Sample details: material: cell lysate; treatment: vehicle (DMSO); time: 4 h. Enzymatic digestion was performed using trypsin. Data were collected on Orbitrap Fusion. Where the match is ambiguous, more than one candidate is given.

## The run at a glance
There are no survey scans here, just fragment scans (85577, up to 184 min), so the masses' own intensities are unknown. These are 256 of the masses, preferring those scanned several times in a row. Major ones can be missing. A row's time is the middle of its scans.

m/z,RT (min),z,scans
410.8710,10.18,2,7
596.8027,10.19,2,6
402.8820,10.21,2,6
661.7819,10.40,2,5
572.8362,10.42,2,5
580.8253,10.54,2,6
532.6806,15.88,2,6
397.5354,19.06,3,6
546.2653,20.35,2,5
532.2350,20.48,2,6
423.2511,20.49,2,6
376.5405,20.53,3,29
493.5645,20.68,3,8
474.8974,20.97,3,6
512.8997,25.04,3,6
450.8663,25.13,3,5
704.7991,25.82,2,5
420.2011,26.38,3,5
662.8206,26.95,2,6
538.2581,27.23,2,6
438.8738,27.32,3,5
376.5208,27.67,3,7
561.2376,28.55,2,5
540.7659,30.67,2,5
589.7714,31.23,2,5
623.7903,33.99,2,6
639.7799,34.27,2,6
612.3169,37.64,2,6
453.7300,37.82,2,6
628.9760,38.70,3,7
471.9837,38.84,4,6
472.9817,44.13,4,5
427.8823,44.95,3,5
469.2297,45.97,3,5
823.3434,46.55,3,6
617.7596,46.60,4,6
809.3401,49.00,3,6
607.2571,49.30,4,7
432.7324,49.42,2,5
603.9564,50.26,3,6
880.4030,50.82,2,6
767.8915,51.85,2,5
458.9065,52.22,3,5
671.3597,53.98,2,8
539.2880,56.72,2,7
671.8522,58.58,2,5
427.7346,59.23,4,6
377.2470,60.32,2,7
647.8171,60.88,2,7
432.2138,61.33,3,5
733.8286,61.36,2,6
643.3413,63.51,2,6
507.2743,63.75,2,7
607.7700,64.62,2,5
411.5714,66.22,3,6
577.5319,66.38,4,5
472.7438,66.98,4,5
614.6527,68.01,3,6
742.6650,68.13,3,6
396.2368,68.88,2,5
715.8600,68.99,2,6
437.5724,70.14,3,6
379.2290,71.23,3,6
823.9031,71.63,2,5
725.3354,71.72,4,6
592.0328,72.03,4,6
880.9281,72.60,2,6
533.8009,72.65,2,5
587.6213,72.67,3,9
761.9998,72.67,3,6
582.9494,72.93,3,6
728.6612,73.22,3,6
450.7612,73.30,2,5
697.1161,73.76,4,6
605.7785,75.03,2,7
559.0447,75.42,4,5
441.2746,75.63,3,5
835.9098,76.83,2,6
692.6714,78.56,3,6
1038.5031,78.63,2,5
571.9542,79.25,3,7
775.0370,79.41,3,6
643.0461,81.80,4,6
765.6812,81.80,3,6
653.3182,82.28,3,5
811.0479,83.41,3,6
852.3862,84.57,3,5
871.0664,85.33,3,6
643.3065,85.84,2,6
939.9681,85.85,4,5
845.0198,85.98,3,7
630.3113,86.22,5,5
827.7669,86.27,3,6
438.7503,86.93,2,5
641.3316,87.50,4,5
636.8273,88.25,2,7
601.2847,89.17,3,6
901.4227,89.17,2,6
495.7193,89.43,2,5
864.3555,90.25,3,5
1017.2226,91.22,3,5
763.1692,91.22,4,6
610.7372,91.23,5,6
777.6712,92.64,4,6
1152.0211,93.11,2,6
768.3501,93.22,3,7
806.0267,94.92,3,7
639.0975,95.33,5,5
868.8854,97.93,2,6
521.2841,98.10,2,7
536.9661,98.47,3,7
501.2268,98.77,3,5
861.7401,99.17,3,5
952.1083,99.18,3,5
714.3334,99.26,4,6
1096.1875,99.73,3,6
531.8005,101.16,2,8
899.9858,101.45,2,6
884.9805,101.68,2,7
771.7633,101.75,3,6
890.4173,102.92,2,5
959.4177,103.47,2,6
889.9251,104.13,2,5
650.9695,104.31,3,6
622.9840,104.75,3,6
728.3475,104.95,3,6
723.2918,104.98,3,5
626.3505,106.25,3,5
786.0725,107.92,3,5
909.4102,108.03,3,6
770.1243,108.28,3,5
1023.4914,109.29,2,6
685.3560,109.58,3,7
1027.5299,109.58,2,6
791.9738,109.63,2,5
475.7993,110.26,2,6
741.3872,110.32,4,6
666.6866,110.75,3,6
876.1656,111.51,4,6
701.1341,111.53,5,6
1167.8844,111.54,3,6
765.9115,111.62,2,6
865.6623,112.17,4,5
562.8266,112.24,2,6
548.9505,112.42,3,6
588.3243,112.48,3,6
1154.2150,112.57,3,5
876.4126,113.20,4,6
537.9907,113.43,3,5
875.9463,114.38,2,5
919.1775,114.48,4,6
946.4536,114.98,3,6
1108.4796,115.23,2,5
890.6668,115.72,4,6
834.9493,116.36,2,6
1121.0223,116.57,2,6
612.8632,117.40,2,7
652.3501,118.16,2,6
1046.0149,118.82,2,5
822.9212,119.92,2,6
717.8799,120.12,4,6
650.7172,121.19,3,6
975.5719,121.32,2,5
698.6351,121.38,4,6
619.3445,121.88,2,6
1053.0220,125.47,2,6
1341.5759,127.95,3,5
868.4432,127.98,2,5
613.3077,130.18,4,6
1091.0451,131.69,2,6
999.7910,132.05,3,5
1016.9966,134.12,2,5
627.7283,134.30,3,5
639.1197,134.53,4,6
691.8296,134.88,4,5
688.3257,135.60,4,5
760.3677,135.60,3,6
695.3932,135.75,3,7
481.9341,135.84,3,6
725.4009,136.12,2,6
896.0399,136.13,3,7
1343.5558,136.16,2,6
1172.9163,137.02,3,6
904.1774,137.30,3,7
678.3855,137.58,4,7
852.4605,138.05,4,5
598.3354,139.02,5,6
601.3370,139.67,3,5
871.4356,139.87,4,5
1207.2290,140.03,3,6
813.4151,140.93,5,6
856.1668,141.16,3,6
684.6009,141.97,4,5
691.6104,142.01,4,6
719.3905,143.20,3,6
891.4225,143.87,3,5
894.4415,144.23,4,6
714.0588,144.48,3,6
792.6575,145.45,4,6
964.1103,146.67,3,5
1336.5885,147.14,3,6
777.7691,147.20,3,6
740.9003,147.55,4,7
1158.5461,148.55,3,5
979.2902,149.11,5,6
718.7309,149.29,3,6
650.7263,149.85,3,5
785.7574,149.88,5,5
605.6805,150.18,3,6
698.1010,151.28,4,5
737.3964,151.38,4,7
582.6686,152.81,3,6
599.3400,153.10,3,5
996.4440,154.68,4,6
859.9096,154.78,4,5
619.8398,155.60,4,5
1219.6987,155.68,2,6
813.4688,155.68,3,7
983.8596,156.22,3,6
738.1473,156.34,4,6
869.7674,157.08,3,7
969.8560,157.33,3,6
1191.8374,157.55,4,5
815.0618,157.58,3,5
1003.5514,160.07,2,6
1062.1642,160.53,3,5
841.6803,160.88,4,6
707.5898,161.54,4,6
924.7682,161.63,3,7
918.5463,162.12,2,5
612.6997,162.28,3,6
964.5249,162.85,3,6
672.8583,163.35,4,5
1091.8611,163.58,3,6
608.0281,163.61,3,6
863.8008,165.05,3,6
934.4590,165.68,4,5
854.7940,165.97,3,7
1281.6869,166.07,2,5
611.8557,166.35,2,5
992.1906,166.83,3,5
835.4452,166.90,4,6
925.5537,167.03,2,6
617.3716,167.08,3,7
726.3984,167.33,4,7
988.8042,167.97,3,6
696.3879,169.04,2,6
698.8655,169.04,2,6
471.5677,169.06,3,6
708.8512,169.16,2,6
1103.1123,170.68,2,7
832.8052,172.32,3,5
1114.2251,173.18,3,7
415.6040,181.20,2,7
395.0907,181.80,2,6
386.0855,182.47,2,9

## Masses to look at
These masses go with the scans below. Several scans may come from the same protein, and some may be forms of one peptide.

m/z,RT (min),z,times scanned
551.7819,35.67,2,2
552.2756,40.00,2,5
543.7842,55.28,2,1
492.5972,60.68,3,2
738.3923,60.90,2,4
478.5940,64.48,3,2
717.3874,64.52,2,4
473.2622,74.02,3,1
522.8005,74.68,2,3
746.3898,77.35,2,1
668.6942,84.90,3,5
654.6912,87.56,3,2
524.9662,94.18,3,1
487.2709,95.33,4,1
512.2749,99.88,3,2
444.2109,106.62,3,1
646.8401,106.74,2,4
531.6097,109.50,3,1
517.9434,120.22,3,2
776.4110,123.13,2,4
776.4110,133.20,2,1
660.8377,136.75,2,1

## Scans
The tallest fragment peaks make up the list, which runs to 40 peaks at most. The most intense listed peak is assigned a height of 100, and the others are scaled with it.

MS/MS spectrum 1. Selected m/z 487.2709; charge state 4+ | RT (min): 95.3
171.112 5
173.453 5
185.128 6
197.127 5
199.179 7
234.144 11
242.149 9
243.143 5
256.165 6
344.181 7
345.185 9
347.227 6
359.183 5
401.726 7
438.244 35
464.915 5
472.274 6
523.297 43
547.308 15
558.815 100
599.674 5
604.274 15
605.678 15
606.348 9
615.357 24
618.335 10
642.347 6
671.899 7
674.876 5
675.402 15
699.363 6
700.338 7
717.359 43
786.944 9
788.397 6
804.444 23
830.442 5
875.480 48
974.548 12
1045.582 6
Peak labels:
| m/z | ion |
|---|---|
| 234.14 | y2 +SK |
| 347.23 | y3 +L |
| 547.31 | y5 +AE |
| 675.40 | y6 +K |
| 804.44 | y7 +E |
| 875.48 | y8 +A |
| 438.24 | y8²⁺ |
| 974.55 | y9 +V |
| 1045.58 | y10 +A |
| 523.30 | y10²⁺ |
| 558.82 | y11²⁺ +A |
| 615.36 | y12²⁺ +I |
| 671.90 | y13²⁺ +L |
| 786.94 | y15²⁺ +TE |
| 605.68 | y17³⁺ +NK |
| 604.27 | b5 |
| 717.36 | b6 +L |
| 359.18 | b6²⁺ |
| 830.44 | b7 +I |
| 606.35 | y12-H2O²⁺ |
| 700.34 | b6-NH3 |
| 171.11 | AV internal |
| 185.13 | IA internal |
| 242.15 | AAV internal |
| 243.14 | NK internal |
| 256.17 | IAA internal |
| 344.18 | TEL internal |
| 472.27 | KTEL internal |
Best match: MNKTELIAAVAEKAELSK, almost certain, 99%

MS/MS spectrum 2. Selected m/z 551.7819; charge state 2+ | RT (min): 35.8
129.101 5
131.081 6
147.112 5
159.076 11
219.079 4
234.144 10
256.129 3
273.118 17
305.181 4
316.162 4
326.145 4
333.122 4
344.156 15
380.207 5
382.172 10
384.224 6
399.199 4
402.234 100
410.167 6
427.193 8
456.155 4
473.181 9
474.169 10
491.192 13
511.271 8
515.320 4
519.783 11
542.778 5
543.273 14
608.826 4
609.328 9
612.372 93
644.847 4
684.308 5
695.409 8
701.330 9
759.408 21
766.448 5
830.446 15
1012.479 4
Peak labels:
| m/z | ion |
|---|---|
| 147.11 | y1 +K |
| 234.14 | y2 +S |
| 305.18 | y3 +A |
| 402.23 | y4 +P |
| 515.32 | y5 +I |
| 612.37 | y6 +P |
| 759.41 | y7 +M(ox) |
| 380.21 | y7²⁺ |
| 830.45 | y8 +A |
| 159.08 | b2 +TG |
| 273.12 | b3 +N |
| 344.16 | b4 +A |
| 491.19 | b5 +M(ox) |
| 701.33 | b7 +PI |
| 129.10 | y1-H2O |
| 384.22 | y4-H2O |
| 695.41 | y7-CH4SO |
| 766.45 | y8-CH4SO |
| 326.15 | b4-H2O |
| 427.19 | b5-CH4SO |
| 473.18 | b5-H2O |
| 474.17 | b5-NH3 |
| 684.31 | b7-NH3 |
| 131.08 | a2 |
| 316.16 | a4 |
| 519.78 | precursor-CH4SO²⁺ |
| 542.78 | precursor-H2O²⁺ |
| 543.27 | precursor-NH3²⁺ |
| 219.08 | AM(ox) internal |
| 256.13 | PAS internal |
| 333.12 | NAM(ox) internal |
Best match: TGNAM(ox)PIPASK, almost certain, 99%

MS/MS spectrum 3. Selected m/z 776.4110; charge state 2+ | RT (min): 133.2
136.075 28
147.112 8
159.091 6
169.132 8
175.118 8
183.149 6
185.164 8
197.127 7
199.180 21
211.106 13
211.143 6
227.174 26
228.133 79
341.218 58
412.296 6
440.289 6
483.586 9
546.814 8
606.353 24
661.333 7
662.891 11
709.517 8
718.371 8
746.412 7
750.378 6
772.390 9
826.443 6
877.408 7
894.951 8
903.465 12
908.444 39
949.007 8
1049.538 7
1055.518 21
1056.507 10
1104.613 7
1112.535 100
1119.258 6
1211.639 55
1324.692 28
Peak labels:
| m/z | ion |
|---|---|
| 175.12 | y1 +R |
| 750.38 | y6 |
| 908.44 | y8 +GT |
| 1055.52 | y9 +F |
| 1112.54 | y10 +G |
| 1324.69 | y12 +LV |
| 228.13 | b2 +VQ |
| 341.22 | b3 +L |
| 440.29 | b4 +V |
| 718.37 | y13-NH3²⁺ |
| 211.11 | b2-NH3 |
Best match: VQLVGFGTFEVAER, almost certain, 99%

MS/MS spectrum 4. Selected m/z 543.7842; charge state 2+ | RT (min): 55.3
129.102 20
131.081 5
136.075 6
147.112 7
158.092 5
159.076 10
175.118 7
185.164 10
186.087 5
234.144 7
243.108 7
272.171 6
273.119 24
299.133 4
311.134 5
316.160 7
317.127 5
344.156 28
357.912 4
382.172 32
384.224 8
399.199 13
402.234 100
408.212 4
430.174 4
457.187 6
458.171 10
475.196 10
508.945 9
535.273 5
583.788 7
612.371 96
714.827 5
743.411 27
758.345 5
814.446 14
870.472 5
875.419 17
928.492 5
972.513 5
Against scan 2, the neutral mass is about 16.00 Da lighter. Shared peaks include scan 2's b2, b3, b4, y1, y2, y4 and y6. Shifted by that mass: that scan's b5 to 475.20, y7 to 743.41, y8 to 814.45.
Peak labels:
| m/z | ion |
|---|---|
| 147.11 | y1 +K |
| 234.14 | y2 +S |
| 402.23 | y4 +PA |
| 612.37 | y6 +PI |
| 743.41 | y7 +M |
| 814.45 | y8 +A |
| 928.49 | y9 +N |
| 159.08 | b2 +TG |
| 273.12 | b3 +N |
| 344.16 | b4 +A |
| 475.20 | b5 +M |
| 129.10 | y1-H2O |
| 384.22 | y4-H2O |
| 457.19 | b5-H2O |
| 458.17 | b5-NH3 |
| 131.08 | a2 |
| 316.16 | a4 |
| 535.27 | precursor-NH3²⁺ |
| 158.09 | NA-CO internal |
| 186.09 | NA internal |
| 243.11 | GNA internal |
| 317.13 | NAM internal |
Best match: TGNAMPIPASK, almost certain, 99%

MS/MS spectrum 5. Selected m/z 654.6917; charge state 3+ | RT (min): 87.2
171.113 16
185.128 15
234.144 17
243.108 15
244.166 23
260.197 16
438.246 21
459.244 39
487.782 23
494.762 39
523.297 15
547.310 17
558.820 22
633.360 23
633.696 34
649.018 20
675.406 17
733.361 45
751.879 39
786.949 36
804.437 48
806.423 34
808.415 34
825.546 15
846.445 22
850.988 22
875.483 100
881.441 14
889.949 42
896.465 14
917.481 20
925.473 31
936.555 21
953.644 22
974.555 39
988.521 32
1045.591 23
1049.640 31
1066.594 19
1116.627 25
Relative to scan 1, this peptide measures about 16.00 Da heavier. Recurring here: scan 1's y7, y8, y8²⁺, y9, y10, y10²⁺, y11²⁺ and y15²⁺. Shifted by that mass: scan 1's b6 to 733.36, b7 to 846.45.
Peak labels:
| m/z | ion |
|---|---|
| 234.14 | y2 +SK |
| 547.31 | y5 +AEL |
| 675.41 | y6 +K |
| 804.44 | y7 +E |
| 875.48 | y8 +A |
| 438.25 | y8²⁺ |
| 974.56 | y9 +V |
| 487.78 | y9²⁺ |
| 1045.59 | y10 +A |
| 523.30 | y10²⁺ |
| 1116.63 | y11 +A |
| 558.82 | y11²⁺ |
| 786.95 | y15²⁺ |
| 850.99 | y16²⁺ +K |
| 733.36 | b6 |
| 846.45 | b7 +I |
| 917.48 | b8 +A |
| 459.24 | b8²⁺ |
| 988.52 | b9 +A |
| 494.76 | b9²⁺ |
| 808.42 | b15²⁺ |
| 633.36 | precursor-CH4SO³⁺ |
| 649.02 | precursor-NH3³⁺ |
| 171.11 | AV internal |
| 185.13 | IA internal |
| 633.70 | precursor-CH4SO³⁺+i |
Best match: M(ox)NKTELIAAVAEKAELSK, almost certain, 99%

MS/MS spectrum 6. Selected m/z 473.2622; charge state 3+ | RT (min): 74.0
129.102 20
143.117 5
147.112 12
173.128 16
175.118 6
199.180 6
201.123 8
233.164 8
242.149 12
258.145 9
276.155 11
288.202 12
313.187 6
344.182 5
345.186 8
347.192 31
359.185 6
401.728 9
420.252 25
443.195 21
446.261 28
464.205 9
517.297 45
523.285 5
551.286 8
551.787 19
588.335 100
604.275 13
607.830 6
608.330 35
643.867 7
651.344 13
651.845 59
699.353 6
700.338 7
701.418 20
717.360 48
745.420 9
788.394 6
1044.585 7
Against scan 1, this peptide measures about 528.29 Da lighter. The peaks in common include scan 1's b5, b6 and b6²⁺. Moved by the same mass: that scan's y6 to 147.11 (y1 here), y7 to 276.16 (y2 here), y8 to 347.19 (y3 here), y9 to 446.26 (y4 here), y10 to 517.30 (y5 here).
Peak labels:
| m/z | ion |
|---|---|
| 147.11 | y1 +K |
| 276.16 | y2 +E |
| 347.19 | y3 +A |
| 446.26 | y4 +V |
| 517.30 | y5 +A |
| 588.34 | y6 +A |
| 701.42 | y7 +I |
| 1044.59 | y10 +TEL |
| 643.87 | y12²⁺ +NK |
| 604.28 | b5 |
| 717.36 | b6 +L |
| 359.19 | b6²⁺ |
| 129.10 | y1-H2O |
| 258.15 | y2-H2O |
| 699.35 | b6-H2O |
| 700.34 | b6-NH3 |
| 242.15 | AAV internal |
| 313.19 | AAVA internal |
| 344.18 | TEL internal |
Best match: MNKTELIAAVAEK, almost certain, 99%

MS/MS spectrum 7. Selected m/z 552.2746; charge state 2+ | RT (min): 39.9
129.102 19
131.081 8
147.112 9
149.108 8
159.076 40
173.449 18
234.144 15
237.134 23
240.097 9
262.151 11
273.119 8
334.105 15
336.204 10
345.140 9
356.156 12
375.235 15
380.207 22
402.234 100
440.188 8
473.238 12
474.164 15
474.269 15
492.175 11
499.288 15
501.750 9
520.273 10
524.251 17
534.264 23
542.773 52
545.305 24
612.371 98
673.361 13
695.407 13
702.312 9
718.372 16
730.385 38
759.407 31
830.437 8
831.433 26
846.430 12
Against scan 2, this peptide measures about 0.99 Da heavier. Shared peaks include that scan's b2, y1, y2, y4, y6, y7, y7²⁺ and y8. Shifted by that mass: that scan's b4 to 345.14, b5 to 492.18, b7 to 702.31.
Peak labels:
| m/z | ion |
|---|---|
| 147.11 | y1 +K |
| 234.14 | y2 +S |
| 402.23 | y4 +PA |
| 612.37 | y6 +PI |
| 759.41 | y7 +M(ox) |
| 380.21 | y7²⁺ |
| 830.44 | y8 +A |
| 473.24 | y9²⁺ +N(deam) |
| 501.75 | y10²⁺ +G |
| 159.08 | b2 +TG |
| 345.14 | b4 +N(deam)A |
| 492.18 | b5 +M(ox) |
| 702.31 | b7 +PI |
| 129.10 | y1-H2O |
| 695.41 | y7-CH4SO |
| 474.16 | b5-H2O |
| 131.08 | a2 |
| 520.27 | precursor-CH4SO²⁺ |
| 334.11 | N(deam)AM(ox) internal |
Best match: TGN(deam)AM(ox)PIPASK, about even, 60%

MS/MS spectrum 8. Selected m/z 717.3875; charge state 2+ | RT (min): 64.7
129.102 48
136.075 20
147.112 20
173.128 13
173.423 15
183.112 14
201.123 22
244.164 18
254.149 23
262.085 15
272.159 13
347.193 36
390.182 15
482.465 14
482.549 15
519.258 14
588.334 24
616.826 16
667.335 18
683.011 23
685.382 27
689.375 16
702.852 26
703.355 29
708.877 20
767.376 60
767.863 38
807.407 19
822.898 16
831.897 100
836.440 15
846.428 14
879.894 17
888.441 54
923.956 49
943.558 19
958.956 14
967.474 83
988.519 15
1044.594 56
Relative to scan 6, this peptide measures about 16.00 Da heavier. Recurring here: that scan's y1, y3, y6 and y10.
Peak labels:
| m/z | ion |
|---|---|
| 147.11 | y1 +K |
| 347.19 | y3 +AE |
| 588.33 | y6 +AAV |
| 943.56 | y9 +ELI |
| 1044.59 | y10 +T |
| 262.09 | b2 +M(ox)N |
| 390.18 | b3 +K |
| 846.43 | b7 |
| 988.52 | b9 +AA |
| 129.10 | y1-H2O |
| 708.88 | precursor-NH3²⁺ |
Best match: M(ox)NKTELIAAVAEK, almost certain, 99%

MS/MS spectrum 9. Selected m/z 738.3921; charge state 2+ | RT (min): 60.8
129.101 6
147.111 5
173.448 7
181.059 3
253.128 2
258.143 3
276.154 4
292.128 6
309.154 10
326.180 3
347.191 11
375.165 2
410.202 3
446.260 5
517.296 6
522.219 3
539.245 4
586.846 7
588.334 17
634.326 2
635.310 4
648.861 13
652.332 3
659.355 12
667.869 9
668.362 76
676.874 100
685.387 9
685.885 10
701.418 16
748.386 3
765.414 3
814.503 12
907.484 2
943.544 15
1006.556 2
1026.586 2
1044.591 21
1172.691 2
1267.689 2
Against scan 8, the neutral mass is about 42.01 Da heavier. The peaks in common include that scan's y1, y3, y6, y9 and y10.
Peak labels:
| m/z | ion |
|---|---|
| 147.11 | y1 +K |
| 276.15 | y2 +E |
| 347.19 | y3 +A |
| 446.26 | y4 +V |
| 517.30 | y5 +A |
| 588.33 | y6 +A |
| 701.42 | y7 +I |
| 814.50 | y8 +L |
| 943.54 | y9 +E |
| 1044.59 | y10 +T |
| 1172.69 | y11 +K |
| 586.85 | y11²⁺ |
| 129.10 | y1-H2O |
| 258.14 | y2-H2O |
| 1026.59 | y10-H2O |
Best match: (ac)-M(ox)NKTELIAAVAEK, almost certain, 99%

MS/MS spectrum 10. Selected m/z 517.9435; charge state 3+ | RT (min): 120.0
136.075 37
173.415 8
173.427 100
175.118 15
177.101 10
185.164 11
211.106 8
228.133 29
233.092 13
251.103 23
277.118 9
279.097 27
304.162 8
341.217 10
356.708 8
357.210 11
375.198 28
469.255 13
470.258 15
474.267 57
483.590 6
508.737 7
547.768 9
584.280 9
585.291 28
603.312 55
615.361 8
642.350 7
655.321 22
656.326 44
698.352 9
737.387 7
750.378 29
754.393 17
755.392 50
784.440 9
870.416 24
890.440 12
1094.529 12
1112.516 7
The same neutral mass as scan 3, in a different charge state, but 13 min earlier. Recurring here: scan 3's b2, b3, y1 and y6.
Peak labels:
| m/z | ion |
|---|---|
| 175.12 | y1 +R |
| 304.16 | y2 +E |
| 375.20 | y3 +A |
| 474.27 | y4 +V |
| 603.31 | y5 +E |
| 750.38 | y6 +F |
| 228.13 | b2 +VQ |
| 341.22 | b3 +L |
| 585.29 | y5-H2O |
| 890.44 | y8-H2O |
| 1094.53 | y10-H2O |
| 547.77 | y10-H2O²⁺ |
| 211.11 | b2-NH3 |
| 784.44 | b8-H2O |
Best match: VQLVGFGTFEVAER, almost certain, 99%

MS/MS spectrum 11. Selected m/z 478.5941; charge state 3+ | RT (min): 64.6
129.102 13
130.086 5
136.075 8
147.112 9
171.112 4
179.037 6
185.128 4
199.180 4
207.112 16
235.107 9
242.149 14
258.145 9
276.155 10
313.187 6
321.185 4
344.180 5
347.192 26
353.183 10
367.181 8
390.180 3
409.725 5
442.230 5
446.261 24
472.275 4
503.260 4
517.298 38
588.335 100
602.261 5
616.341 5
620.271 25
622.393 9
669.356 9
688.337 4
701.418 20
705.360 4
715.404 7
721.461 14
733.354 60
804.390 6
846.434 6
Same neutral mass as scan 8, at another charge and at about the same time. The peaks in common include that scan's b3, b7, y1, y3 and y6.
Peak labels:
| m/z | ion |
|---|---|
| 147.11 | y1 +K |
| 276.16 | y2 +E |
| 347.19 | y3 +A |
| 446.26 | y4 +V |
| 517.30 | y5 +A |
| 588.34 | y6 +A |
| 701.42 | y7 +I |
| 472.28 | y9²⁺ +EL |
| 390.18 | b3 +M(ox)NK |
| 620.27 | b5 +TE |
| 733.35 | b6 +L |
| 367.18 | b6²⁺ |
| 846.43 | b7 +I |
| 129.10 | y1-H2O |
| 130.09 | y1-NH3 |
| 258.15 | y2-H2O |
| 602.26 | b5-H2O |
| 669.36 | b6-CH4SO |
| 705.36 | a6 |
| 171.11 | AV internal |
| 185.13 | IA internal |
| 242.15 | AAV internal |
| 313.19 | AAVA internal |
| 344.18 | TEL internal |
Best match: M(ox)NKTELIAAVAEK, almost certain, 99%

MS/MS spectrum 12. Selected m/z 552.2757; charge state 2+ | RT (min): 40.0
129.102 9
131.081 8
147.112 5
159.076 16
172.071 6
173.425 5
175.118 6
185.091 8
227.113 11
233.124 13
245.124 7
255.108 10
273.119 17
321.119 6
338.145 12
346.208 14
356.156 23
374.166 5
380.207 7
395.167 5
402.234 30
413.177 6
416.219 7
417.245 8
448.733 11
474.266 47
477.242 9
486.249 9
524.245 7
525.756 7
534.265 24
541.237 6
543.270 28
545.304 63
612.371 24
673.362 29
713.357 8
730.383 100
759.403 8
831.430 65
Peak labels: no assignments
Best match: no confident match

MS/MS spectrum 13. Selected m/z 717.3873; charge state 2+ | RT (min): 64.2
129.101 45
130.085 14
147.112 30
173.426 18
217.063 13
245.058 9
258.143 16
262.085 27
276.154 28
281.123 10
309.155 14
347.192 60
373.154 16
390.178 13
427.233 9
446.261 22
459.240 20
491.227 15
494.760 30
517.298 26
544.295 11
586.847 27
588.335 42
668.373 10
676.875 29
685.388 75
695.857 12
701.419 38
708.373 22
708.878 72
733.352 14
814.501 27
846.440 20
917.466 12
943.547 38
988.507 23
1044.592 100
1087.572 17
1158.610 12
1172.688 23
Same precursor as scan 8. Recurring here: scan 8's b3, b7, b9, y1, y3, y6, y9 and y10.
Peak labels:
| m/z | ion |
|---|---|
| 147.11 | y1 +K |
| 276.15 | y2 +E |
| 347.19 | y3 +A |
| 446.26 | y4 +V |
| 517.30 | y5 +A |
| 588.34 | y6 +A |
| 701.42 | y7 +I |
| 814.50 | y8 +L |
| 943.55 | y9 +E |
| 1044.59 | y10 +T |
| 1172.69 | y11 +K |
| 586.85 | y11²⁺ |
| 262.09 | b2 +M(ox)N |
| 390.18 | b3 +K |
| 491.23 | b4 +T |
| 733.35 | b6 +EL |
| 846.44 | b7 +I |
| 917.47 | b8 +A |
| 459.24 | b8²⁺ |
| 988.51 | b9 +A |
| 494.76 | b9²⁺ |
| 1087.57 | b10 +V |
| 544.30 | b10²⁺ |
| 1158.61 | b11 +A |
| 129.10 | y1-H2O |
| 130.09 | y1-NH3 |
| 258.14 | y2-H2O |
| 245.06 | b2-NH3 |
| 373.15 | b3-NH3 |
| 685.39 | precursor-CH4SO²⁺ |
| 708.37 | precursor-H2O²⁺ |
| 708.88 | precursor-NH3²⁺ |
Best match: M(ox)NKTELIAAVAEK, almost certain, 99%

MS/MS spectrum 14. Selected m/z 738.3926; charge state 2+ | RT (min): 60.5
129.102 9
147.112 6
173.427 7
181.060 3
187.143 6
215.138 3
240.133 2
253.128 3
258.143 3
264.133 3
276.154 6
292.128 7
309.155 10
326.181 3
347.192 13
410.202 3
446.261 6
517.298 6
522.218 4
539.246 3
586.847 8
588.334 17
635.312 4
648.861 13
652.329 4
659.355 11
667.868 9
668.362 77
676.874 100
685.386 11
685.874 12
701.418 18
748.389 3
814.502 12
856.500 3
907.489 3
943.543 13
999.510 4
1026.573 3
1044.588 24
Same precursor as scan 9 and at about the same time. Shared peaks include that scan's y4, y5, y6, y7, y8, y9, y10 and y11²⁺.
Peak labels:
| m/z | ion |
|---|---|
| 147.11 | y1 +K |
| 276.15 | y2 +E |
| 347.19 | y3 +A |
| 446.26 | y4 +V |
| 517.30 | y5 +A |
| 588.33 | y6 +A |
| 701.42 | y7 +I |
| 814.50 | y8 +L |
| 943.54 | y9 +E |
| 1044.59 | y10 +T |
| 586.85 | y11²⁺ +K |
| 129.10 | y1-H2O |
| 258.14 | y2-H2O |
| 1026.57 | y10-H2O |
Best match: (ac)-M(ox)NKTELIAAVAEK, almost certain, 99%

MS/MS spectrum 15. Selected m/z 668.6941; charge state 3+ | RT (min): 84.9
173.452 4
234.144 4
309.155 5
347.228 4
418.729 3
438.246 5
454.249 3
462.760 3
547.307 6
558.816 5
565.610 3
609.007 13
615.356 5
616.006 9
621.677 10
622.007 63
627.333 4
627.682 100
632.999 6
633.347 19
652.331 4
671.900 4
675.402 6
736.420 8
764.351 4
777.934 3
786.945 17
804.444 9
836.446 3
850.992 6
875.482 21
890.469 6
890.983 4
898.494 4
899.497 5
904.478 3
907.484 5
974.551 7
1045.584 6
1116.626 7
Against scan 5, the neutral mass is about 42.01 Da heavier. Shared peaks include scan 5's y8, y8²⁺, y9, y10, y11, y11²⁺, y15²⁺ and y16²⁺.
Peak labels:
| m/z | ion |
|---|---|
| 234.14 | y2 +SK |
| 347.23 | y3 +L |
| 547.31 | y5 +AE |
| 675.40 | y6 +K |
| 804.44 | y7 +E |
| 875.48 | y8 +A |
| 438.25 | y8²⁺ |
| 974.55 | y9 +V |
| 1045.58 | y10 +A |
| 1116.63 | y11 +A |
| 558.82 | y11²⁺ |
| 615.36 | y12²⁺ +I |
| 671.90 | y13²⁺ +L |
| 736.42 | y14²⁺ +E |
| 786.95 | y15²⁺ +T |
| 850.99 | y16²⁺ +K |
| 777.93 | y15-H2O²⁺ |
| 899.50 | y17-NH3²⁺ |
Best match: (ac)-M(ox)NKTELIAAVAEKAELSK, almost certain, 99%

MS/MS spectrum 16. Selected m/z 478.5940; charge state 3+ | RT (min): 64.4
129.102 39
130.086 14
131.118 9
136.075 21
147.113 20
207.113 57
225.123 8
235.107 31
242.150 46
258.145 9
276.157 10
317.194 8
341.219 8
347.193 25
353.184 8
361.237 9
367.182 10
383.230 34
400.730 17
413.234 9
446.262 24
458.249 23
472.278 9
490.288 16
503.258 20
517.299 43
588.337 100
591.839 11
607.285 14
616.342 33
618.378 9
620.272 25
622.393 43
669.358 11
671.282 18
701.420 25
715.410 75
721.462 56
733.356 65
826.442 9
The same neutral mass as scan 13, in a different charge state and at about the same time. Shared peaks include scan 13's b6, y1, y2, y3, y4, y5, y6 and y7.
Peak labels:
| m/z | ion |
|---|---|
| 147.11 | y1 +K |
| 276.16 | y2 +E |
| 347.19 | y3 +A |
| 446.26 | y4 +V |
| 517.30 | y5 +A |
| 588.34 | y6 +A |
| 701.42 | y7 +I |
| 472.28 | y9²⁺ +EL |
| 620.27 | b5 |
| 733.36 | b6 +L |
| 367.18 | b6²⁺ |
| 129.10 | y1-H2O |
| 130.09 | y1-NH3 |
| 258.15 | y2-H2O |
| 669.36 | b6-CH4SO |
Best match: M(ox)NKTELIAAVAEK, almost certain, 99%
Likely also present: IQVLADAAR [z=2] - b2 242.15, y3 317.19, b3 341.22, y5 503.26, y6 616.34, y7 715.41

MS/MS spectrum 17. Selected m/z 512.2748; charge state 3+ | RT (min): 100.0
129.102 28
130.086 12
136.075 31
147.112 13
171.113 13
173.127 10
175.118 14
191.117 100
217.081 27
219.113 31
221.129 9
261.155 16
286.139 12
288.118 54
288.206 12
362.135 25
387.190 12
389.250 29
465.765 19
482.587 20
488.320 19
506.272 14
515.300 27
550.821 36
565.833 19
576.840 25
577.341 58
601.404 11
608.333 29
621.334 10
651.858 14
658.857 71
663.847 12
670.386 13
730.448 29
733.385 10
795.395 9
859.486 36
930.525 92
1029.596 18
Peak labels:
| m/z | ion |
|---|---|
| 147.11 | y1 +K |
| 261.16 | y3 +GG |
| 389.25 | y4 +K |
| 488.32 | y5 +V |
| 601.40 | y6 +L |
| 730.45 | y7 +E |
| 859.49 | y8 +E |
| 930.53 | y9 +A |
| 465.77 | y9²⁺ |
| 1029.60 | y10 +V |
| 515.30 | y10²⁺ |
| 550.82 | y11²⁺ +A |
| 608.33 | y12²⁺ +D |
| 658.86 | y13²⁺ +T |
| 219.11 | b2 +AF |
| 129.10 | y1-H2O |
| 130.09 | y1-NH3 |
| 191.12 | a2 |
| 506.27 | precursor-H2O³⁺ |
| 171.11 | AV internal |
| 217.08 | TD internal |
| 286.14 | DAV internal |
| 288.12 | TDA internal |
| 387.19 | TDAV internal |
Best match: AFTDAVAEELVKGGK, almost certain, 99%

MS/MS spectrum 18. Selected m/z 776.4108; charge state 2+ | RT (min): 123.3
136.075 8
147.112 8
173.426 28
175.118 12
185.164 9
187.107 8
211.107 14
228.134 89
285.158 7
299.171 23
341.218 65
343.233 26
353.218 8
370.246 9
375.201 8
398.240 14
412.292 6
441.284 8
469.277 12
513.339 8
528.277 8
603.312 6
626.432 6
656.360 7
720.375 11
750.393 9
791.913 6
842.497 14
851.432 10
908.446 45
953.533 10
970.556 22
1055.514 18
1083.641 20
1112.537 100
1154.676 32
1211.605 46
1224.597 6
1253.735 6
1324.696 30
The same precursor as scan 3, but 10 min earlier. The peaks in common include that scan's b2, b3, y1, y6, y8, y9, y10 and y12.
Peak labels:
| m/z | ion |
|---|---|
| 175.12 | y1 +R |
| 375.20 | y3 +AE |
| 603.31 | y5 +EV |
| 750.39 | y6 +F |
| 851.43 | y7 +T |
| 908.45 | y8 +G |
| 1055.51 | y9 +F |
| 1112.54 | y10 +G |
| 1211.61 | y11 +V |
| 1324.70 | y12 +L |
| 228.13 | b2 +VQ |
| 341.22 | b3 +L |
| 211.11 | b2-NH3 |
| 398.24 | QLVG internal |
Best match: VQLVGFGTFEVAER, almost certain, 99%

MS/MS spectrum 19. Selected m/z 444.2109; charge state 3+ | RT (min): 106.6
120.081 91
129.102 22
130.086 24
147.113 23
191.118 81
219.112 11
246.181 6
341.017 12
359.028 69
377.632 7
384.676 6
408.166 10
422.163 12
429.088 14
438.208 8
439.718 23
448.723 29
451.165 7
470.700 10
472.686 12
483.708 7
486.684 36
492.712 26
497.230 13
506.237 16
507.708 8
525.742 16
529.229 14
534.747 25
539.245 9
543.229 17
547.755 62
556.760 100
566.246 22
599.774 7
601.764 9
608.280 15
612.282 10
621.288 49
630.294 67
Relative to scan 17, this peptide measures about 204.19 Da lighter. The peaks in common include scan 17's b2 and y1. Moved by the same mass, divided by the ion's charge: that scan's y11²⁺ to 448.72 (y8²⁺ here), y12²⁺ to 506.24 (y9²⁺ here), y13²⁺ to 556.76 (y10²⁺ here).
Peak labels:
| m/z | ion |
|---|---|
| 147.11 | y1 +K |
| 246.18 | y2 +V |
| 448.72 | y8²⁺ |
| 506.24 | y9²⁺ +D |
| 556.76 | y10²⁺ +T |
| 630.29 | y11²⁺ +F |
| 219.11 | b2 +AF |
| 129.10 | y1-H2O |
| 130.09 | y1-NH3 |
| 439.72 | y8-H2O²⁺ |
| 497.23 | y9-H2O²⁺ |
| 547.76 | y10-H2O²⁺ |
| 621.29 | y11-H2O²⁺ |
| 191.12 | a2 |
| 438.21 | precursor-H2O³⁺ |
| 120.08 | imm(F) |
Best match: AFTDAVAEELVK with a calcium ion in place of two protons (+37.947 Da); the site is not settled, highly likely, 90%

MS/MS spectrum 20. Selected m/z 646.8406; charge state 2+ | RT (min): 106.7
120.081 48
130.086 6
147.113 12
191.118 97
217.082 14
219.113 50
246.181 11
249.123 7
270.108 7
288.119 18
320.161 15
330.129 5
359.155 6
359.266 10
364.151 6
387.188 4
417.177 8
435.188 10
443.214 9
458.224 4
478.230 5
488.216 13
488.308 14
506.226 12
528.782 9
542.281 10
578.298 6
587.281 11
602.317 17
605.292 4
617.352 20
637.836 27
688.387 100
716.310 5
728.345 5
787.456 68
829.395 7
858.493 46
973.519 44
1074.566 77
Relative to scan 19, the neutral mass is about 37.94 Da lighter. Shared peaks include scan 19's b2, y1 and y2.
Peak labels:
| m/z | ion |
|---|---|
| 147.11 | y1 +K |
| 246.18 | y2 +V |
| 359.27 | y3 +L |
| 488.31 | y4 +E |
| 617.35 | y5 +E |
| 688.39 | y6 +A |
| 787.46 | y7 +V |
| 858.49 | y8 +A |
| 973.52 | y9 +D |
| 1074.57 | y10 +T |
| 219.11 | b2 +AF |
| 320.16 | b3 +T |
| 435.19 | b4 +D |
| 506.23 | b5 +A |
| 605.29 | b6 +V |
| 130.09 | y1-NH3 |
| 528.78 | y10-H2O²⁺ |
| 602.32 | y11-H2O²⁺ |
| 417.18 | b4-H2O |
| 488.22 | b5-H2O |
| 587.28 | b6-H2O |
| 191.12 | a2 |
| 478.23 | a5 |
| 637.84 | precursor-H2O²⁺ |
| 217.08 | TD internal |
| 249.12 | FT internal |
| 270.11 | TDA-H2O internal |
| 288.12 | TDA internal |
| 330.13 | AEE internal |
| 364.15 | FTD internal |
| 387.19 | TDAV internal |
| 443.21 | AEEL internal |
| 120.08 | imm(F) |
Best match: AFTDAVAEELVK, almost certain, 99%

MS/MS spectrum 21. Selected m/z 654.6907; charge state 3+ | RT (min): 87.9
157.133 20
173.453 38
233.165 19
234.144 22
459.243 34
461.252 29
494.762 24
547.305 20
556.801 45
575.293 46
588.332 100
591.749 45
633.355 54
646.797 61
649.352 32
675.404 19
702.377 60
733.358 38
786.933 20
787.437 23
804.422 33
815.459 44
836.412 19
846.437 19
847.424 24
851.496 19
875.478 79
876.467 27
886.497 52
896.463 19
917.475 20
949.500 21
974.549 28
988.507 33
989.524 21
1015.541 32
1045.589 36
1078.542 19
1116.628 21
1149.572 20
The same precursor as scan 5. The peaks in common include that scan's y2, y5, y6, y8, y9, y10, y11 and y15²⁺.
Peak labels:
| m/z | ion |
|---|---|
| 234.14 | y2 +SK |
| 547.31 | y5 +AEL |
| 675.40 | y6 +K |
| 875.48 | y8 +AE |
| 974.55 | y9 +V |
| 1045.59 | y10 +A |
| 1116.63 | y11 +A |
| 786.93 | y15²⁺ |
| 733.36 | b6 |
| 846.44 | b7 +I |
| 917.48 | b8 +A |
| 459.24 | b8²⁺ |
| 988.51 | b9 +A |
| 494.76 | b9²⁺ |
| 633.36 | precursor-CH4SO³⁺ |
| 787.44 | y15²⁺+i |
Best match: M(ox)NKTELIAAVAEKAELSK, almost certain, 99%

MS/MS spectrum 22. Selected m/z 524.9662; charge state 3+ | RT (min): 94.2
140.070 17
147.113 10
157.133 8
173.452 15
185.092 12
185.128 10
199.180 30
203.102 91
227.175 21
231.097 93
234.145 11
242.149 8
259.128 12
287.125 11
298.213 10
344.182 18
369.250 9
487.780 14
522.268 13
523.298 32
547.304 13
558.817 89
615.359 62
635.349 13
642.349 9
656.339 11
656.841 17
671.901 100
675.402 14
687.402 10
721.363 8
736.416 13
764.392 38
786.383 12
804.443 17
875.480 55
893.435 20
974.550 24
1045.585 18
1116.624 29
Compared with scan 1, this peptide measures about 373.18 Da lighter. The peaks in common include that scan's y7, y8, y9, y10, y10²⁺, y11²⁺, y12²⁺ and y13²⁺. Shifted by that mass: scan 1's b5 to 231.10 (b2 here), b6 to 344.18 (b3 here).
Peak labels:
| m/z | ion |
|---|---|
| 147.11 | y1 +K |
| 234.15 | y2 +S |
| 547.30 | y5 +AEL |
| 675.40 | y6 +K |
| 804.44 | y7 +E |
| 875.48 | y8 +A |
| 974.55 | y9 +V |
| 487.78 | y9²⁺ |
| 1045.59 | y10 +A |
| 523.30 | y10²⁺ |
| 1116.62 | y11 +A |
| 558.82 | y11²⁺ |
| 615.36 | y12²⁺ +I |
| 671.90 | y13²⁺ +L |
| 736.42 | y14²⁺ +E |
| 231.10 | b2 +TE |
| 344.18 | b3 +L |
| 203.10 | a2 |
| 157.13 | IA-CO internal |
| 185.13 | IA internal |
| 199.18 | LI-CO internal |
| 227.18 | LI internal |
| 242.15 | AAV internal |
| 298.21 | LIA internal |
| 369.25 | LIAA internal |
Best match: TELIAAVAEKAELSK, almost certain, 99%

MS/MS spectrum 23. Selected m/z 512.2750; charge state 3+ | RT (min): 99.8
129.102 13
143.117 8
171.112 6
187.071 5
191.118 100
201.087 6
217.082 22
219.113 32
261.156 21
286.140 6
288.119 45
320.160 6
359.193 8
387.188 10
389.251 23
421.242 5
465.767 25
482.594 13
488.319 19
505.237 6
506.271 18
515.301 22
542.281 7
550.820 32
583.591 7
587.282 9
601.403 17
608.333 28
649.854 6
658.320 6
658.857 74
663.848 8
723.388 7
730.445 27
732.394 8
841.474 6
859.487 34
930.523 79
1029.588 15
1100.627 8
Same precursor as scan 17 and at about the same time. Recurring here: scan 17's y8, y9, y9²⁺, y10, y10²⁺, y11²⁺, y12²⁺ and y13²⁺.
Peak labels:
| m/z | ion |
|---|---|
| 261.16 | y3 +GGK |
| 389.25 | y4 +K |
| 488.32 | y5 +V |
| 601.40 | y6 +L |
| 730.45 | y7 +E |
| 859.49 | y8 +E |
| 930.52 | y9 +A |
| 465.77 | y9²⁺ |
| 1029.59 | y10 +V |
| 515.30 | y10²⁺ |
| 1100.63 | y11 +A |
| 550.82 | y11²⁺ |
| 608.33 | y12²⁺ +D |
| 658.86 | y13²⁺ +T |
| 732.39 | y14²⁺ +F |
| 219.11 | b2 +AF |
| 320.16 | b3 +T |
| 129.10 | y1-H2O |
| 841.47 | y8-H2O |
| 421.24 | y8-H2O²⁺ |
| 649.85 | y13-H2O²⁺ |
| 723.39 | y14-H2O²⁺ |
| 587.28 | b6-H2O |
| 658.32 | b7-H2O |
| 191.12 | a2 |
| 506.27 | precursor-H2O³⁺ |
| 143.12 | AV-CO internal |
| 171.11 | AV internal |
| 187.07 | DA internal |
| 201.09 | AE internal |
| 217.08 | TD internal |
| 286.14 | DAV internal |
| 288.12 | TDA internal |
| 387.19 | TDAV internal |
Best match: AFTDAVAEELVKGGK, almost certain, 99%

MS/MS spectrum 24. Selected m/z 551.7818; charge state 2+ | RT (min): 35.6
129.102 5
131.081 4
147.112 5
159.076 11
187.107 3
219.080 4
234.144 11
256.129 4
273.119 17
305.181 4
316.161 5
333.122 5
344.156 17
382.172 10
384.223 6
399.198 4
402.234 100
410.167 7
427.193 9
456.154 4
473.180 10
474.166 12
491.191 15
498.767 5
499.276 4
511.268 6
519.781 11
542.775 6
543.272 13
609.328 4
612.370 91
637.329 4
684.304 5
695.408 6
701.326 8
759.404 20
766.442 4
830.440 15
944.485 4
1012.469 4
Same precursor as scan 2 and at about the same time. The peaks in common include that scan's b7, y1, y2, y3, y4, y6, y7 and y8.
Peak labels:
| m/z | ion |
|---|---|
| 147.11 | y1 +K |
| 234.14 | y2 +S |
| 305.18 | y3 +A |
| 402.23 | y4 +P |
| 612.37 | y6 +PI |
| 759.40 | y7 +M(ox) |
| 830.44 | y8 +A |
| 944.49 | y9 +N |
| 159.08 | b2 +TG |
| 273.12 | b3 +N |
| 344.16 | b4 +A |
| 491.19 | b5 +M(ox) |
| 701.33 | b7 +PI |
| 129.10 | y1-H2O |
| 384.22 | y4-H2O |
| 695.41 | y7-CH4SO |
| 766.44 | y8-CH4SO |
| 427.19 | b5-CH4SO |
| 473.18 | b5-H2O |
| 474.17 | b5-NH3 |
| 637.33 | b7-CH4SO |
| 684.30 | b7-NH3 |
| 131.08 | a2 |
| 316.16 | a4 |
| 519.78 | precursor-CH4SO²⁺ |
| 542.78 | precursor-H2O²⁺ |
| 543.27 | precursor-NH3²⁺ |
| 219.08 | AM(ox) internal |
| 256.13 | PAS internal |
| 333.12 | NAM(ox) internal |
Best match: TGNAM(ox)PIPASK, almost certain, 99%

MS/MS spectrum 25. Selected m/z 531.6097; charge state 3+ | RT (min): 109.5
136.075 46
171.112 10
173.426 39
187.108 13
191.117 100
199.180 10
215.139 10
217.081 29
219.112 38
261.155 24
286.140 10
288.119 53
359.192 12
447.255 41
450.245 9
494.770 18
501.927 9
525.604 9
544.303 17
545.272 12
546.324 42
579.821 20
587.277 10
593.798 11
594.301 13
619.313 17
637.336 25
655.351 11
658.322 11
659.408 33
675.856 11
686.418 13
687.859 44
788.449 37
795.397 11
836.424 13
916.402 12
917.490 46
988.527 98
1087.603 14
Relative to scan 23, this peptide measures about 58.00 Da heavier. Recurring here: that scan's b2 and y3. Shifted by that mass: that scan's y4 to 447.26, y5 to 546.32, y6 to 659.41, y7 to 788.45, y8 to 917.49.
Peak labels:
| m/z | ion |
|---|---|
| 261.16 | y3 +GGK |
| 447.26 | y4 +K(cm) |
| 546.32 | y5 +V |
| 659.41 | y6 +L |
| 788.45 | y7 +E |
| 917.49 | y8 +E |
| 988.53 | y9 +A |
| 494.77 | y9²⁺ |
| 1087.60 | y10 +V |
| 544.30 | y10²⁺ |
| 579.82 | y11²⁺ +A |
| 637.34 | y12²⁺ +D |
| 687.86 | y13²⁺ +T |
| 219.11 | b2 +AF |
| 187.11 | y2-NH3 |
| 450.25 | y8-H2O²⁺ |
| 587.28 | b6-H2O |
| 658.32 | b7-H2O |
| 916.40 | b9-H2O |
| 191.12 | a2 |
| 525.60 | precursor-H2O³⁺ |
| 171.11 | AV internal |
| 217.08 | TD internal |
| 286.14 | DAV internal |
| 288.12 | TDA internal |
Best match: AFTDAVAEELVK(cm)GGK, more likely than not, 70% or AFTDAVAEELVKGGK(cm), less likely, 5%
Same sequence; the site is what is uncertain.

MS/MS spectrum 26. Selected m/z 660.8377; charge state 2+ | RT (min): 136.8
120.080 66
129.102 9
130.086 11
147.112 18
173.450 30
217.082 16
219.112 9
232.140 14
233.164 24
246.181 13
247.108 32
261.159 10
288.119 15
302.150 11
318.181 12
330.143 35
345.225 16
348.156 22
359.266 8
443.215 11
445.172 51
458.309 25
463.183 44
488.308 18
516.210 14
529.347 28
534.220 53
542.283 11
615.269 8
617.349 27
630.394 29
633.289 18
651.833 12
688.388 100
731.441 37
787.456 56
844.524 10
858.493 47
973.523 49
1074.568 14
Relative to scan 20, the neutral mass is about 27.99 Da heavier. The peaks in common include scan 20's y3, y4, y5, y6, y7, y8, y9 and y10. Moved by the same mass: that scan's b2 to 247.11, b3 to 348.16, b4 to 463.18, b5 to 534.22, b6 to 633.29.
Peak labels:
| m/z | ion |
|---|---|
| 147.11 | y1 +K |
| 246.18 | y2 +V |
| 359.27 | y3 +L |
| 488.31 | y4 +E |
| 617.35 | y5 +E |
| 688.39 | y6 +A |
| 787.46 | y7 +V |
| 858.49 | y8 +A |
| 973.52 | y9 +D |
| 1074.57 | y10 +T |
| 247.11 | b2 +(fo)-AF |
| 348.16 | b3 +T |
| 463.18 | b4 +D |
| 534.22 | b5 +A |
| 633.29 | b6 +V |
| 129.10 | y1-H2O |
| 130.09 | y1-NH3 |
| 330.14 | b3-H2O |
| 445.17 | b4-H2O |
| 516.21 | b5-H2O |
| 219.11 | a2 |
| 651.83 | precursor-H2O²⁺ |
| 217.08 | TD internal |
| 288.12 | TDA internal |
| 443.22 | AEEL internal |
| 120.08 | imm(F) |
Best match: (fo)-AFTDAVAEELVK, highly likely, 90%

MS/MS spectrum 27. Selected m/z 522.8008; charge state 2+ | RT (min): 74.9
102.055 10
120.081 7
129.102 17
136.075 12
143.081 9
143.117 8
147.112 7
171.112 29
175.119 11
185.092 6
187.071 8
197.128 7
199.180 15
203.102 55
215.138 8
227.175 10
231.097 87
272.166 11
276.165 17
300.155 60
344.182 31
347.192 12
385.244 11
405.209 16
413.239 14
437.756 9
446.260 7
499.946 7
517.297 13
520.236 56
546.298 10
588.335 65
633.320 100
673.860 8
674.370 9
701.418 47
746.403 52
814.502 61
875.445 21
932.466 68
Against scan 6, this peptide measures about 373.18 Da lighter. Recurring here: scan 6's y1, y3, y4, y5, y6 and y7. Shifted by that mass: scan 6's b5 to 231.10 (b2 here), b6 to 344.18 (b3 here).
Peak labels:
| m/z | ion |
|---|---|
| 147.11 | y1 +K |
| 347.19 | y3 +AE |
| 446.26 | y4 +V |
| 517.30 | y5 +A |
| 588.34 | y6 +A |
| 701.42 | y7 +I |
| 814.50 | y8 +L |
| 231.10 | b2 +TE |
| 344.18 | b3 +L |
| 129.10 | y1-H2O |
| 203.10 | a2 |
| 102.06 | imm(E) |
Best match: TELIAAVAEK, almost certain, 99%
Likely also present: LGEILDETR [z=2] - b2 171.11, y1 175.12, y2 276.17, b3 300.16, y3 405.21, b4 413.24, y4 520.24, y5 633.32, y6 746.40, y7 875.45, y8 932.47

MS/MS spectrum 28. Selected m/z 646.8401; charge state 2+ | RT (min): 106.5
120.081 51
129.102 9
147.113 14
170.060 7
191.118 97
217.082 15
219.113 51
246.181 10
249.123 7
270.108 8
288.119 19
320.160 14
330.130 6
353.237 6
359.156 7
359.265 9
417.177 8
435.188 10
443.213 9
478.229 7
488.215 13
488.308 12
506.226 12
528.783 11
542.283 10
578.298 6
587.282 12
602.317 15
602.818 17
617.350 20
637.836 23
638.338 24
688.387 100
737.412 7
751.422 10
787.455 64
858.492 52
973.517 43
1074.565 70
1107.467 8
The same precursor as scan 20 and at about the same time. Recurring here: that scan's y3, y4, y5, y6, y7, y8, y9 and y10.
Peak labels:
| m/z | ion |
|---|---|
| 147.11 | y1 +K |
| 246.18 | y2 +V |
| 359.27 | y3 +L |
| 488.31 | y4 +E |
| 617.35 | y5 +E |
| 688.39 | y6 +A |
| 787.46 | y7 +V |
| 858.49 | y8 +A |
| 973.52 | y9 +D |
| 1074.57 | y10 +T |
| 219.11 | b2 +AF |
| 320.16 | b3 +T |
| 435.19 | b4 +D |
| 506.23 | b5 +A |
| 129.10 | y1-H2O |
| 528.78 | y10-H2O²⁺ |
| 602.32 | y11-H2O²⁺ |
| 417.18 | b4-H2O |
| 488.22 | b5-H2O |
| 587.28 | b6-H2O |
| 191.12 | a2 |
| 478.23 | a5 |
| 637.84 | precursor-H2O²⁺ |
| 217.08 | TD internal |
| 249.12 | FT internal |
| 270.11 | TDA-H2O internal |
| 288.12 | TDA internal |
| 330.13 | AEE internal |
| 443.21 | AEEL internal |
| 120.08 | imm(F) |
| 602.82 | y11-H2O²⁺+i |
| 638.34 | precursor-H2O²⁺+i |
Best match: AFTDAVAEELVK, almost certain, 99%

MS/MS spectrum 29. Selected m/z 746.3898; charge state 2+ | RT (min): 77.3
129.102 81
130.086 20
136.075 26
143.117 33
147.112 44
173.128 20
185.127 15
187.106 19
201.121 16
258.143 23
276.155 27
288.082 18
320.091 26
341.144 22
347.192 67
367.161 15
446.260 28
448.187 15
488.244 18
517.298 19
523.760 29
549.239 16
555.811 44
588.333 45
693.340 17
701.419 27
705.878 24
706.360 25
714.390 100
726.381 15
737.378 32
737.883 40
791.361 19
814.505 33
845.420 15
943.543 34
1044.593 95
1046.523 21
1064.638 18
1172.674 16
Peak labels: no assignments
Best match: not identified

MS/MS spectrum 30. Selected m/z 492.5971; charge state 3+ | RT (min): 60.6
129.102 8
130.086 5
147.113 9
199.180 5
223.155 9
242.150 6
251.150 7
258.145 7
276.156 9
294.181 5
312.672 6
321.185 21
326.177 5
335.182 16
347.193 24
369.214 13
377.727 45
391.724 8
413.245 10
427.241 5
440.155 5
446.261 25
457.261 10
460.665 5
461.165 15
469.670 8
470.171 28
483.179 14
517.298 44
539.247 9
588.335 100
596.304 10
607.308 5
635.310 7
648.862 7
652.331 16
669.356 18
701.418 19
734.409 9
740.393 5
Same neutral mass as scan 9, at another charge and at about the same time. Recurring here: scan 9's y1, y2, y3, y4, y5, y6 and y7.
Peak labels:
| m/z | ion |
|---|---|
| 147.11 | y1 +K |
| 276.16 | y2 +E |
| 347.19 | y3 +A |
| 446.26 | y4 +V |
| 517.30 | y5 +A |
| 588.34 | y6 +A |
| 701.42 | y7 +I |
| 129.10 | y1-H2O |
| 130.09 | y1-NH3 |
| 258.15 | y2-H2O |
| 242.15 | AAV internal |
Best match: (ac)-M(ox)NKTELIAAVAEK, highly likely, 95%

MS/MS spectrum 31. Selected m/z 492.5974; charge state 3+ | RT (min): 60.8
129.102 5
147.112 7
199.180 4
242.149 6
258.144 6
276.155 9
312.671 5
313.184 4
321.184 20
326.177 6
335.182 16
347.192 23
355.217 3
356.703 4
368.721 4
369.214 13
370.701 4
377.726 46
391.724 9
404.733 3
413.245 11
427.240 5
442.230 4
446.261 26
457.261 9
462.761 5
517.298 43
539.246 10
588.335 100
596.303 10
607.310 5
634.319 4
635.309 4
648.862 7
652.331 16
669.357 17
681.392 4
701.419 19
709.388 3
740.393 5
The same neutral mass as scan 14, in a different charge state and at about the same time. The peaks in common include scan 14's y1, y2, y3, y4, y5, y6 and y7.
Peak labels:
| m/z | ion |
|---|---|
| 147.11 | y1 +K |
| 276.16 | y2 +E |
| 347.19 | y3 +A |
| 446.26 | y4 +V |
| 517.30 | y5 +A |
| 588.34 | y6 +A |
| 701.42 | y7 +I |
| 129.10 | y1-H2O |
| 258.14 | y2-H2O |
| 242.15 | AAV internal |
| 313.18 | AAVA internal |
Best match: (ac)-M(ox)NKTELIAAVAEK, highly likely, 95%

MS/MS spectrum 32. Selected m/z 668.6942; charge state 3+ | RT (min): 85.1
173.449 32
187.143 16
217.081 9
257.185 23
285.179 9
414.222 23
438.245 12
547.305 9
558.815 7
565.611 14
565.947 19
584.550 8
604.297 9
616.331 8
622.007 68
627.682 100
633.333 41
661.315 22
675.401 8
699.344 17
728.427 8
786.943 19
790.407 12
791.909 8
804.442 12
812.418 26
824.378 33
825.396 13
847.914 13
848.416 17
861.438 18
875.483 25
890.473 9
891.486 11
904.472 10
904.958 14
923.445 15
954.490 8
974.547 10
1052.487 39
The same precursor as scan 15 and at about the same time. The peaks in common include that scan's y5, y6, y7, y8, y8²⁺, y9, y11²⁺ and y15²⁺.
Peak labels:
| m/z | ion |
|---|---|
| 547.31 | y5 |
| 675.40 | y6 +K |
| 804.44 | y7 +E |
| 875.48 | y8 +A |
| 438.25 | y8²⁺ |
| 974.55 | y9 +V |
| 558.82 | y11²⁺ +AA |
| 786.94 | y15²⁺ |
Best match: (ac)-M(ox)NKTELIAAVAEKAELSK, highly likely, 90%

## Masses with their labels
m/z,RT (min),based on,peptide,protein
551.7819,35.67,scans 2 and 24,TGNAM(ox)PIPASK,a variant or close relative of DNA-binding protein HU-beta (A0A3E2V3P2)
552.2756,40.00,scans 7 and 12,TGN(deam)AM(ox)PIPASK (uncertain),"a variant or close relative of DNA-binding protein HU-beta (A0A3E2V3P2), if the peptide is right"
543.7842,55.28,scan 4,TGNAMPIPASK,a variant or close relative of DNA-binding protein HU-beta (A0A3E2V3P2)
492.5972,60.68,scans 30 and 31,(ac)-M(ox)NKTELIAAVAEK,DNA-binding protein HU-beta (A0A3E2V3P2)
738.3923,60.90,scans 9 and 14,(ac)-M(ox)NKTELIAAVAEK,DNA-binding protein HU-beta (A0A3E2V3P2)
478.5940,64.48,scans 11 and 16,M(ox)NKTELIAAVAEK,DNA-binding protein HU-beta (A0A3E2V3P2)
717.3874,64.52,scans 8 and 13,M(ox)NKTELIAAVAEK,DNA-binding protein HU-beta (A0A3E2V3P2)
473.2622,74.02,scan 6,MNKTELIAAVAEK,DNA-binding protein HU-beta (A0A3E2V3P2)
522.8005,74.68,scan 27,TELIAAVAEK,DNA-binding protein HU-beta (A0A3E2V3P2)
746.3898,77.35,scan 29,not assigned,-
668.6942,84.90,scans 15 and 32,(ac)-M(ox)NKTELIAAVAEKAELSK,DNA-binding protein HU-beta (A0A3E2V3P2)
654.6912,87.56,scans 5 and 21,M(ox)NKTELIAAVAEKAELSK,DNA-binding protein HU-beta (A0A3E2V3P2)
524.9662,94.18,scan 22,TELIAAVAEKAELSK,DNA-binding protein HU-beta (A0A3E2V3P2)
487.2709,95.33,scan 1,MNKTELIAAVAEKAELSK,DNA-binding protein HU-beta (A0A3E2V3P2)
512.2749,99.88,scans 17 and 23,AFTDAVAEELVKGGK,DNA-binding protein HU-beta (A0A3E2V3P2)
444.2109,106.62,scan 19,AFTDAVAEELVK + a calcium ion in place of two protons (+37.947 Da) (site open),DNA-binding protein HU-beta (A0A3E2V3P2)
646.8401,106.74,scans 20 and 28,AFTDAVAEELVK,DNA-binding protein HU-beta (A0A3E2V3P2)
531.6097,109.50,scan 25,AFTDAVAEELVK(cm)GGK (uncertain),"DNA-binding protein HU-beta (A0A3E2V3P2), if the peptide is right"
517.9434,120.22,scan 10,VQLVGFGTFEVAER,DNA-binding protein HU-beta (A0A3E2V3P2)
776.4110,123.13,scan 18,VQLVGFGTFEVAER,DNA-binding protein HU-beta (A0A3E2V3P2)
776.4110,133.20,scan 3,VQLVGFGTFEVAER,DNA-binding protein HU-beta (A0A3E2V3P2)
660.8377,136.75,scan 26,(fo)-AFTDAVAEELVK,DNA-binding protein HU-beta (A0A3E2V3P2)

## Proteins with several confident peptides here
- Scans 1, 2, 3, 4, 5, 6, 8, 9, 10, 11, 13, 14, 15, 16, 17, 18, 19, 20, 21, 22, 23, 24, 26, 27, 28, 30, 31 and 32: 8 peptides of DNA-binding protein HU-beta (ABID13_002182, A0A3E2V3P2, Enterocloster citroniae) or of its close relatives. Scans 7 and 25 may belong here too.